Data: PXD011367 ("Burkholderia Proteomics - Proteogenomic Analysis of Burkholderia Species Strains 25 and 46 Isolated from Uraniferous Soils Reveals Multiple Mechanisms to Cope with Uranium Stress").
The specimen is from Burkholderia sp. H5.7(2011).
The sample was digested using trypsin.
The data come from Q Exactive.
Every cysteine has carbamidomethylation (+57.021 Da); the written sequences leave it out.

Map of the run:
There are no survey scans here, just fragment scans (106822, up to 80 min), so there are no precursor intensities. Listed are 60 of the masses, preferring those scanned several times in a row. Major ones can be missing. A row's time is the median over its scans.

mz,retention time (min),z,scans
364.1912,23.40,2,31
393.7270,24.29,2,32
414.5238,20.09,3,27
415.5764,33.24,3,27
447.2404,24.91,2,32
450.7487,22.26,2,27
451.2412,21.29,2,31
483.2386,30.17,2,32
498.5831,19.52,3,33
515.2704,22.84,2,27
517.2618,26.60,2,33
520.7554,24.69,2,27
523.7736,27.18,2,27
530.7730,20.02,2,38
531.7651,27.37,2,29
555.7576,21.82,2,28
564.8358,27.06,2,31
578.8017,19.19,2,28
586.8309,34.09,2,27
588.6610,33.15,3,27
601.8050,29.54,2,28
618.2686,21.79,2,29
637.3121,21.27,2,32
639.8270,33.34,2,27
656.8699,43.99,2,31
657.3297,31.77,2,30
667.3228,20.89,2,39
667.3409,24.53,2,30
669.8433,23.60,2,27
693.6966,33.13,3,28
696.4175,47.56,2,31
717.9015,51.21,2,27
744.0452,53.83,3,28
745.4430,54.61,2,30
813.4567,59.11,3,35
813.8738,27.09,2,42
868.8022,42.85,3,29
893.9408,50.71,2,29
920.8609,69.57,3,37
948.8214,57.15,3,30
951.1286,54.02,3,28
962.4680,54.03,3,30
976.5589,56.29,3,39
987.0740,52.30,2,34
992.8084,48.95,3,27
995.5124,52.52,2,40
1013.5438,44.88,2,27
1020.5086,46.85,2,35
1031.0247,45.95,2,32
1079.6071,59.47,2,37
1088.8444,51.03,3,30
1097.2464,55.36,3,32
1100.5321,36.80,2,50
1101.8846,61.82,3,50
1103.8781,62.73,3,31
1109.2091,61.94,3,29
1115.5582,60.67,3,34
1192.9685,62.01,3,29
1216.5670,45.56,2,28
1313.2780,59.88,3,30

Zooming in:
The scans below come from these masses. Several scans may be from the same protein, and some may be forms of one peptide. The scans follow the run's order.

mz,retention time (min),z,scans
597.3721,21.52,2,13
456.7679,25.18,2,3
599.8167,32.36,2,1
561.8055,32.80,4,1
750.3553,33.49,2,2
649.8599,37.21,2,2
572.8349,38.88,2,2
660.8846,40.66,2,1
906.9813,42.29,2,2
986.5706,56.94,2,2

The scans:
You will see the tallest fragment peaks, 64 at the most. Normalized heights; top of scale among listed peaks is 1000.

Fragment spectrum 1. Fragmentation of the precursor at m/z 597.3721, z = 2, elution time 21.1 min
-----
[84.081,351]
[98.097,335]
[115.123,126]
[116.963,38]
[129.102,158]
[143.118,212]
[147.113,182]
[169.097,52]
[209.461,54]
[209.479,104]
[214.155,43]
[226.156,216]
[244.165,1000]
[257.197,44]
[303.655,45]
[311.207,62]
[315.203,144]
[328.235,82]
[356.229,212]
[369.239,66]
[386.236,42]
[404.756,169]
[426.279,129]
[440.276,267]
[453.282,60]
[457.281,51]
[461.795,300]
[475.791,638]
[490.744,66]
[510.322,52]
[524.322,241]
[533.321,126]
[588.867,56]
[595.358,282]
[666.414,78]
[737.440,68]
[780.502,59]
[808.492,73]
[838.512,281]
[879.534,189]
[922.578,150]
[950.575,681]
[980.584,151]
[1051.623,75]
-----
Sequence: NVPKVAKAAPAK
Reliability: speculative, 25%
Next best: NVPKVAKAAAPK - speculative, 20%
Protein: Translocation and assembly module TamB C-terminal domain-containing protein (WJ33_26870, A0A103RD16, Burkholderia ubonensis), if the peptide is right
Matched peaks (best match): 147.113 is y1+; 315.203 is y3+; 386.236 is y4+; 457.281 is y5+; 369.239 is b7++; 808.492 is b8+; 404.756 is b8++; 879.534 is b9+; 440.276 is b9++; 524.322 is b11++; 129.102 is y1-H2O+; 588.867 is parent-NH3++; 84.081 is immonium K-NH3

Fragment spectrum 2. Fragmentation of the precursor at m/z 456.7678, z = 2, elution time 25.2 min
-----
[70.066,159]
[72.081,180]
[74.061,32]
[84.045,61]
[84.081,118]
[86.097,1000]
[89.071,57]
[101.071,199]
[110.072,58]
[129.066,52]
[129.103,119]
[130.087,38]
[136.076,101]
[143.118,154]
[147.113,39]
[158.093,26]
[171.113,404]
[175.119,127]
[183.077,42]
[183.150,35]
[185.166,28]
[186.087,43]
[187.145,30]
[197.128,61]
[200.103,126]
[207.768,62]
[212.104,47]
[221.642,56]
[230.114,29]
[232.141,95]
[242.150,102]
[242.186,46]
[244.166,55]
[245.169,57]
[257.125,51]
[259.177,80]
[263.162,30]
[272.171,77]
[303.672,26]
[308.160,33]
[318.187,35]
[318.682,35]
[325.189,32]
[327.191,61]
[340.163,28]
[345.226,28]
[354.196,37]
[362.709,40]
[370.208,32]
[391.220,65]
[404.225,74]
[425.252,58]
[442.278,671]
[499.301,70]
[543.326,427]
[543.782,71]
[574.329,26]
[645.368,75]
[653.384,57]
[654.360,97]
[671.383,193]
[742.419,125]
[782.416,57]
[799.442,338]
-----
Sequence: LGAQTPLGR
Reliability: firm, 99%
Protein: Oxidoreductase (C5615_13785, A0A2S8ITZ9, Burkholderia cepacia)
Matched peaks: 175.119 is y1+; 232.141 is y2+; 345.226 is y3+; 442.278 is y4+; 221.642 is y4++; 543.326 is y5+; 671.383 is y6+; 742.419 is y7+; 799.442 is y8+; 171.113 is b2+; 242.150 is b3+; 370.208 is b4+; 158.093 is y1-NH3+; 425.252 is y4-NH3+; 263.162 is y5-H2O++; 654.360 is y6-NH3+; 327.191 is y6-H2O++; 362.709 is y7-H2O++; 782.416 is y8-NH3+; 391.220 is y8-H2O++; 143.118 is a2+; 129.066 is internal-GA; 200.103 is internal-AQ; 212.104 is internal-QT-H2O; 230.114 is internal-QT; 257.125 is internal-GAQ; 70.066 is immonium P; 74.061 is immonium T; 84.045 is immonium Q-NH3; 86.097 is immonium L/I; 101.071 is immonium Q

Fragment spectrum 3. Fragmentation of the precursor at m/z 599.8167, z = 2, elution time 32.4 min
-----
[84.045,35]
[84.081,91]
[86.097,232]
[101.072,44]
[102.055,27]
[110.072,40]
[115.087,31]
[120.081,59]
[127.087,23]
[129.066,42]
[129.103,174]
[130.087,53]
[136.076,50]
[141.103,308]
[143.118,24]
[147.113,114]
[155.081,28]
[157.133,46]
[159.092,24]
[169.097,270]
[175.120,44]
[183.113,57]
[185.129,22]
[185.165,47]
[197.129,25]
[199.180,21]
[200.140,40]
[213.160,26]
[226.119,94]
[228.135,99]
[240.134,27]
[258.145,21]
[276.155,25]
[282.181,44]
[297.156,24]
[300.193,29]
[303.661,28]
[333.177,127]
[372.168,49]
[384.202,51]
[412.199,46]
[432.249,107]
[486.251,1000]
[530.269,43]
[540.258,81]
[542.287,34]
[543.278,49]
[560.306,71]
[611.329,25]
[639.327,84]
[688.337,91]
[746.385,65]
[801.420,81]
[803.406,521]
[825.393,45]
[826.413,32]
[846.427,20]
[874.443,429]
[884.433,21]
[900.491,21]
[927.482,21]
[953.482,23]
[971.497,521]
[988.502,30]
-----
Sequence: no reliable match

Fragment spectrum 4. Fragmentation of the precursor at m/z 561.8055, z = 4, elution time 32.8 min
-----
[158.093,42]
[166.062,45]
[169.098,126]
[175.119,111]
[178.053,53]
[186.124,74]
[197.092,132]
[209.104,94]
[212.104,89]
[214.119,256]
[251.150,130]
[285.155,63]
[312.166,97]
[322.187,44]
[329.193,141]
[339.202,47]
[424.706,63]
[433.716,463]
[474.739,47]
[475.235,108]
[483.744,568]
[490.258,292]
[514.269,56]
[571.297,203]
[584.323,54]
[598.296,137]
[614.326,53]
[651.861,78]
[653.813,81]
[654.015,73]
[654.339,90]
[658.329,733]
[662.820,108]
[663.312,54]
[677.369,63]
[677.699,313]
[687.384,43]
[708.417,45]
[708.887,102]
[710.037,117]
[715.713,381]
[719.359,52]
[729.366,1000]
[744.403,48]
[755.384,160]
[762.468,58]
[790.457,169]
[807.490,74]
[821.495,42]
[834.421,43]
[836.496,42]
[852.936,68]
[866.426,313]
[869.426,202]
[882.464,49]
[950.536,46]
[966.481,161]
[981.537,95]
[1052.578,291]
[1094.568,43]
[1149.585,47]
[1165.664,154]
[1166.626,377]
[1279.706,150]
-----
Sequence: VNAVRPGLIETDIHASGGQPGR
Reliability: firm, 99%
Protein: a variant or close relative of Oxidoreductase (C5615_13785, A0A2S8ITZ9, Burkholderia cepacia)
Matched peaks: 175.119 is y1+; 329.193 is y3+; 514.269 is y5+; 571.297 is y6+; 658.329 is y7+; 729.366 is y8+; 866.426 is y9+; 433.716 is y9++; 490.258 is y10++; 598.296 is y12++; 662.820 is y13++; 719.359 is y14++; 852.936 is y17++; 654.015 is y19+++; 677.699 is y20+++; 715.713 is y21+++; 214.119 is b2+; 285.155 is b3+; 807.490 is b8+; 158.093 is y1-NH3+; 312.166 is y3-NH3+; 424.706 is y9-H2O++; 653.813 is y13-H2O++; 197.092 is b2-NH3+; 677.369 is b7-NH3+; 790.457 is b8-NH3+; 186.124 is a2+; 209.104 is internal-HA; 251.150 is internal-IH; 322.187 is internal-IHA

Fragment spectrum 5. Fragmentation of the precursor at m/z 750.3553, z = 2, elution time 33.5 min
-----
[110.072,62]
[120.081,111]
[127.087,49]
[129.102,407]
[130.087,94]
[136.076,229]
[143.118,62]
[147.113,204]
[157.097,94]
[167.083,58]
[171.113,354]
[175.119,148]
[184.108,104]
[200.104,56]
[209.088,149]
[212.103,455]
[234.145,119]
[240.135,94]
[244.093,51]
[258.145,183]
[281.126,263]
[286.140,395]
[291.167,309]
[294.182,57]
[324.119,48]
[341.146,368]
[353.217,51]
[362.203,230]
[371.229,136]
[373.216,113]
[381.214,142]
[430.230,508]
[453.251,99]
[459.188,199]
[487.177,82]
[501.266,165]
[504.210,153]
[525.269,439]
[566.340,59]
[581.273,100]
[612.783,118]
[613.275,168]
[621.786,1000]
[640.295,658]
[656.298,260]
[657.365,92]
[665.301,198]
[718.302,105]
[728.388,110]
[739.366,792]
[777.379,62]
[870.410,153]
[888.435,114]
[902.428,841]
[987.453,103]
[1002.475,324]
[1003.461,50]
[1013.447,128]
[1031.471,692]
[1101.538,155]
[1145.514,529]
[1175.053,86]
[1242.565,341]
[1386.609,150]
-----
Sequence: LGSPNEYVDYAGSK
Reliability: firm, 99%
Protein: Oxidoreductase (C5615_13785, A0A2S8ITZ9, Burkholderia cepacia)
Matched peaks: 147.113 is y1+; 234.145 is y2+; 291.167 is y3+; 362.203 is y4+; 525.269 is y5+; 640.295 is y6+; 739.366 is y7+; 902.428 is y8+; 1031.471 is y9+; 1145.514 is y10+; 1242.565 is y11+; 621.786 is y11++; 665.301 is y12++; 1386.609 is y13+; 171.113 is b2+; 258.145 is b3+; 129.102 is y1-H2O+; 130.087 is y1-NH3+; 612.783 is y11-H2O++; 613.275 is y11-NH3++; 656.298 is y12-H2O++; 240.135 is b3-H2O+; 143.118 is a2+; 184.108 is internal-PN-CO; 212.103 is internal-PN; 244.093 is internal-NE; 341.146 is internal-PNE; 504.210 is internal-PNEY; 718.302 is internal-PNEYVD; 136.076 is immonium Y

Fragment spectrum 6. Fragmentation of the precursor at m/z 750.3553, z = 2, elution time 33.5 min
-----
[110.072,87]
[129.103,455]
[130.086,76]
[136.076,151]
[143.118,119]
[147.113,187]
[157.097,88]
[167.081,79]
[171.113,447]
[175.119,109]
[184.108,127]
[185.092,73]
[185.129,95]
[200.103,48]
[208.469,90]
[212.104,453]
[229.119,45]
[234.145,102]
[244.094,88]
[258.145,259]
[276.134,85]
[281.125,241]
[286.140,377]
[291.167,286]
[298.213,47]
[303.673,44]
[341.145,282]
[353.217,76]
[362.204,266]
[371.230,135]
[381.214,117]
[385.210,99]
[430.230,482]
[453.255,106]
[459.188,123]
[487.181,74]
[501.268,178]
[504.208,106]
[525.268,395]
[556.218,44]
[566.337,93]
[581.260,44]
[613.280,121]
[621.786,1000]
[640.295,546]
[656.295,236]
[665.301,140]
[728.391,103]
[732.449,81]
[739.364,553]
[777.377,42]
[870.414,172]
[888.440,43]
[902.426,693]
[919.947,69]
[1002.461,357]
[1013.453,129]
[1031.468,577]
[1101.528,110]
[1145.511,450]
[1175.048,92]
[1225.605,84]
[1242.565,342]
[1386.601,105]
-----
The same precursor as scan 5 and at about the same time. Shared peaks include scan 5's y6+, y7+, y8+, y9+, y10+, y11+, y11++ and y12++.
Sequence: LGSPNEYVDYAGSK
Reliability: firm, 99%
Protein: Oxidoreductase (C5615_13785, A0A2S8ITZ9, Burkholderia cepacia)
Matched peaks: 147.113 is y1+; 234.145 is y2+; 291.167 is y3+; 362.204 is y4+; 525.268 is y5+; 640.295 is y6+; 739.364 is y7+; 902.426 is y8+; 1031.468 is y9+; 1145.511 is y10+; 1242.565 is y11+; 621.786 is y11++; 665.301 is y12++; 171.113 is b2+; 258.145 is b3+; 129.103 is y1-H2O+; 130.086 is y1-NH3+; 1013.453 is y9-H2O+; 656.295 is y12-H2O++; 581.260 is b6-NH3+; 143.118 is a2+; 157.097 is internal-SP-CO; 167.081 is internal-SP-H2O; 184.108 is internal-PN-CO; 185.092 is internal-SP; 212.104 is internal-PN; 244.094 is internal-NE; 341.145 is internal-PNE; 504.208 is internal-PNEY; 136.076 is immonium Y

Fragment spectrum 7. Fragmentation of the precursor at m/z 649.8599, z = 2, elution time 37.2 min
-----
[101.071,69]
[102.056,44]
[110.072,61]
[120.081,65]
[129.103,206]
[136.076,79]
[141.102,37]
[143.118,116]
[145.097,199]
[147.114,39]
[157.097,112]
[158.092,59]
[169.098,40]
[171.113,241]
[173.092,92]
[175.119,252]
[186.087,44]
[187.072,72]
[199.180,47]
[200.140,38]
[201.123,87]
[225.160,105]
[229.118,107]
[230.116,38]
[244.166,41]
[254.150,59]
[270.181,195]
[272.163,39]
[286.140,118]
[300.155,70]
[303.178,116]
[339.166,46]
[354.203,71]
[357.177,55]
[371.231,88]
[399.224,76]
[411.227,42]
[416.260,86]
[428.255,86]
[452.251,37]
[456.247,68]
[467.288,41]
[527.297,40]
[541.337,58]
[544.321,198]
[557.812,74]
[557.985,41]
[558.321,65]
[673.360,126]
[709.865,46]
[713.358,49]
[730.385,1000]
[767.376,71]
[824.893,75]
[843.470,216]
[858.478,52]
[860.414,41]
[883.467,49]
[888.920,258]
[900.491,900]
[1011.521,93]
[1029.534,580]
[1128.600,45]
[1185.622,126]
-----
Sequence: LGVEGLGEQLQR
Reliability: firm, 99%
Protein: Ureidoglycolate lyase (WJ96_12630, A0AAW3MV39, Burkholderia ubonensis)
Matched peaks: 175.119 is y1+; 303.178 is y2+; 416.260 is y3+; 544.321 is y4+; 673.360 is y5+; 730.385 is y6+; 843.470 is y7+; 900.491 is y8+; 1029.534 is y9+; 1128.600 is y10+; 1185.622 is y11+; 171.113 is b2+; 270.181 is b3+; 399.224 is b4+; 456.247 is b5+; 158.092 is y1-NH3+; 527.297 is y4-NH3+; 713.358 is y6-NH3+; 1011.521 is y9-H2O+; 143.118 is a2+; 371.231 is a4+; 129.103 is internal-GV-CO; 157.097 is internal-GV; 187.072 is internal-EG; 201.123 is internal-VE-CO; 229.118 is internal-VE; 286.140 is internal-GVE; 300.155 is internal-EGL; 357.177 is internal-EGLG; 101.071 is immonium Q; 102.056 is immonium E

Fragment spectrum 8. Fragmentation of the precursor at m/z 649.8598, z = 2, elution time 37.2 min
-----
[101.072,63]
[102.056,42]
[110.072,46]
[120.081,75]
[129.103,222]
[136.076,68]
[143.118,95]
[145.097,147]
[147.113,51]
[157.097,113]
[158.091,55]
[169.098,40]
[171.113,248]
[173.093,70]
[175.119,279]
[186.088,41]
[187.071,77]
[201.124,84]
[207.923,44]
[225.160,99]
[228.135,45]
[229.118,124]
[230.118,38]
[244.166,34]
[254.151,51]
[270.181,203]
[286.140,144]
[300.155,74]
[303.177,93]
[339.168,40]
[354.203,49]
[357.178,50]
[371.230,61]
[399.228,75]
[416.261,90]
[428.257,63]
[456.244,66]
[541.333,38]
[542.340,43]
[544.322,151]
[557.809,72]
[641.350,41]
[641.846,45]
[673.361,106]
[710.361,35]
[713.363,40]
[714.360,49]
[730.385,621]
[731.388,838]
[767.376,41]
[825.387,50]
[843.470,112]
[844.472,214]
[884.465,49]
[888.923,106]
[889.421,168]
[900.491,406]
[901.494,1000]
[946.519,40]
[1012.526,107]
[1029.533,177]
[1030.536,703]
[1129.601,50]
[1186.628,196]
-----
The same precursor as scan 7 and at about the same time. The peaks in common include scan 7's y2+, y3+, y4+, y5+, y6+, y7+, y8+ and y9+.
Sequence: LGVEGLGEQLQR
Reliability: firm, 99%
Protein: Ureidoglycolate lyase (WJ96_12630, A0AAW3MV39, Burkholderia ubonensis)
Matched peaks: 175.119 is y1+; 303.177 is y2+; 416.261 is y3+; 544.322 is y4+; 673.361 is y5+; 730.385 is y6+; 843.470 is y7+; 900.491 is y8+; 1029.533 is y9+; 171.113 is b2+; 270.181 is b3+; 399.228 is b4+; 456.244 is b5+; 158.091 is y1-NH3+; 713.363 is y6-NH3+; 143.118 is a2+; 371.230 is a4+; 641.350 is parent-NH3++; 228.135 is internal-GLG; 286.140 is internal-GVE; 300.155 is internal-EGL; 357.178 is internal-EGLG; 101.072 is immonium Q; 102.056 is immonium E; 641.846 is parent-NH3++ isotope

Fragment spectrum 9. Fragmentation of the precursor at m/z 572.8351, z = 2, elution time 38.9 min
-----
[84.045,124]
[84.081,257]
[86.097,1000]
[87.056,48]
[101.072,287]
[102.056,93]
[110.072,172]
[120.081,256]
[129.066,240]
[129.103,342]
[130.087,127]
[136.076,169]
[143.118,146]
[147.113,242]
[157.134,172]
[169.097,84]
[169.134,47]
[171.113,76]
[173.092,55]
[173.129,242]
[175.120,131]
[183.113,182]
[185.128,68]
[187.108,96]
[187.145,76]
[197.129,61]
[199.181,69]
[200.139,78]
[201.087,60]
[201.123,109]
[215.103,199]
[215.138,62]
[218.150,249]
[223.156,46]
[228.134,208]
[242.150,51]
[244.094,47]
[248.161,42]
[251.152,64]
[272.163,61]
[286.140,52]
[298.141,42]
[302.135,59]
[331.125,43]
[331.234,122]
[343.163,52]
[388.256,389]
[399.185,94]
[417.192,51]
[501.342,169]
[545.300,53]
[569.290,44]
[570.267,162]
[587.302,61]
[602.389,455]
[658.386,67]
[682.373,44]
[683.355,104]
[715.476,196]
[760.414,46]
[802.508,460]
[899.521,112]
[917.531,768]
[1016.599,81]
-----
Sequence: GAVDSLTIGLAK
Reliability: firm, 99%
Protein: Oxidoreductase (C5615_13785, A0A2S8ITZ9, Burkholderia cepacia)
Matched peaks: 147.113 is y1+; 218.150 is y2+; 331.234 is y3+; 388.256 is y4+; 501.342 is y5+; 602.389 is y6+; 715.476 is y7+; 802.508 is y8+; 917.531 is y9+; 1016.599 is y10+; 129.066 is b2+; 228.134 is b3+; 343.163 is b4+; 129.103 is y1-H2O+; 130.087 is y1-NH3+; 201.123 is y2-NH3+; 899.521 is y9-H2O+; 101.072 is a2+; 200.139 is a3+; 143.118 is internal-AV-CO; 157.134 is internal-LA-CO; 171.113 is internal-AV; 185.128 is internal-LA; 187.108 is internal-VD-CO; 187.145 is internal-LT-CO; 197.129 is internal-LT-H2O; 215.103 is internal-VD; 215.138 is internal-LT; 242.150 is internal-GLA; 272.163 is internal-TIG; 286.140 is internal-AVD; 302.135 is internal-VDS; 84.081 is immonium K-NH3; 86.097 is immonium L/I

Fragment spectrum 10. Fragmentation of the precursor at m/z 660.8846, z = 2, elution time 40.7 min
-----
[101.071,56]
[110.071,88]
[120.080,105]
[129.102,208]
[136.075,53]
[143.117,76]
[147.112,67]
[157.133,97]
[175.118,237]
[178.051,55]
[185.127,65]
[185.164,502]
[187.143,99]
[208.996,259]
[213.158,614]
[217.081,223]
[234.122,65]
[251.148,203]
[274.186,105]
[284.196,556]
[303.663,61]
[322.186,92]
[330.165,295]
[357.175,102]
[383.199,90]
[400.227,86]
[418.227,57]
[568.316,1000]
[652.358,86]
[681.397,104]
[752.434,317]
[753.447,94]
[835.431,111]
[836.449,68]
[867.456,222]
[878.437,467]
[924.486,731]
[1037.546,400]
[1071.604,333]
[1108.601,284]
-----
Sequence: VLALGDALPAPQR
Reliability: firm, 99%
Protein: Beta-lactamase (blaPen, A0A345IT65, Burkholderia ubonensis)
Matched peaks: 175.118 is y1+; 400.227 is y3+; 568.316 is y5+; 681.397 is y6+; 752.434 is y7+; 867.456 is y8+; 924.486 is y9+; 1108.601 is y11+; 213.158 is b2+; 284.196 is b3+; 753.447 is b8+; 383.199 is y3-NH3+; 185.164 is a2+; 652.358 is parent-NH3++; 157.133 is internal-LA-CO; 185.127 is internal-LA; 357.175 is internal-ALGD; 101.071 is immonium Q

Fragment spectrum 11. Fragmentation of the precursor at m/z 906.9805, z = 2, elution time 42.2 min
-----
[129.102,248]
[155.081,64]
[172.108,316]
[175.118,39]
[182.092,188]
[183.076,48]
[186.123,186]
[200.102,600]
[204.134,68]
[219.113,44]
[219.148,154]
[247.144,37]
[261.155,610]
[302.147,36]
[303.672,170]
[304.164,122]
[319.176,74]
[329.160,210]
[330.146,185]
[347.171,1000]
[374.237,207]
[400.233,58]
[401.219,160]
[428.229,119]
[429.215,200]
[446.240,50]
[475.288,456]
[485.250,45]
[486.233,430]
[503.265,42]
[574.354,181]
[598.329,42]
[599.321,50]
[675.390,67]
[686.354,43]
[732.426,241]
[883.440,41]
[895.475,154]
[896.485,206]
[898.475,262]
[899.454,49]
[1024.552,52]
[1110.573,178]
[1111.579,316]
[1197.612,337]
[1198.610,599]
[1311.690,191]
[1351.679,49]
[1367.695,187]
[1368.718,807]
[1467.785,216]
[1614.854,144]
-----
Sequence: M(ox)IKNGTQHIASLRDGR
Reliability: good, 90%
Protein: 4-hydroxyphenylacetate 3-monooxygenase (CO711_32885, A0ABM6P8E9, Burkholderia cepacia)
Matched peaks: 175.118 is y1+; 347.171 is y3+; 1024.552 is y9+; 503.265 is b4+; 1110.573 is b10+; 1197.612 is b11+; 329.160 is y3-H2O+; 330.146 is y3-NH3+; 599.321 is y5-NH3+; 686.354 is y6-NH3+; 485.250 is b4-H2O+; 486.233 is b4-NH3+; 898.475 is parent-NH3++

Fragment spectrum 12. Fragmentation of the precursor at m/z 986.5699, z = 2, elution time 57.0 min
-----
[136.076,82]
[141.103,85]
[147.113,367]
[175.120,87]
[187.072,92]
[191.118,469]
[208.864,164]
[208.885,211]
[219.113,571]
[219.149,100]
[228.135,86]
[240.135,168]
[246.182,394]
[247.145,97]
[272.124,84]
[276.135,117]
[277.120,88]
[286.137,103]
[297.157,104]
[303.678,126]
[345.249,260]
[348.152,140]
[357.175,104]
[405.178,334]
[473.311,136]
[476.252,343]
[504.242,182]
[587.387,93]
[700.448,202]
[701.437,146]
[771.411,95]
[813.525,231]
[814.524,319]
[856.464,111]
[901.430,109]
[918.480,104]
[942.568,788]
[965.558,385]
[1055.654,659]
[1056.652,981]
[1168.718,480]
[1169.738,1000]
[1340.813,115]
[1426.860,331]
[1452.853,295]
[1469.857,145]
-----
Sequence: no peptide assigned

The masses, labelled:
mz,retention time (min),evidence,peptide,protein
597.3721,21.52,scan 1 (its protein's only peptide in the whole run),NVPKVAKAAPAK (only a guess),"Translocation and assembly module TamB C-terminal domain-containing protein (A0A103RD16), if the peptide is right (rests on one peptide)"
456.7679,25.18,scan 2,LGAQTPLGR,Oxidoreductase (A0A2S8ITZ9)
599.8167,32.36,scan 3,unlabelled,-
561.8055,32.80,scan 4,VNAVRPGLIETDIHASGGQPGR,a variant or close relative of Oxidoreductase (A0A2S8ITZ9)
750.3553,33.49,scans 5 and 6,LGSPNEYVDYAGSK,Oxidoreductase (A0A2S8ITZ9)
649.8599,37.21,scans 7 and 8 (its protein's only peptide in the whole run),LGVEGLGEQLQR,Ureidoglycolate lyase (A0AAW3MV39) (rests on one peptide)
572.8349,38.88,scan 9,GAVDSLTIGLAK,Oxidoreductase (A0A2S8ITZ9)
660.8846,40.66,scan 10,VLALGDALPAPQR,blaPen
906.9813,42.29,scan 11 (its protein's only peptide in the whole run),M(ox)IKNGTQHIASLRDGR,4-hydroxyphenylacetate 3-monooxygenase (A0ABM6P8E9) (rests on one peptide)
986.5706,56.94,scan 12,unlabelled,-

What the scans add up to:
- Scans 2, 4, 5, 6 and 9: 4 peptides of Oxidoreductase (C5615_13785, A0A2S8ITZ9, Burkholderia cepacia) or of its close relatives.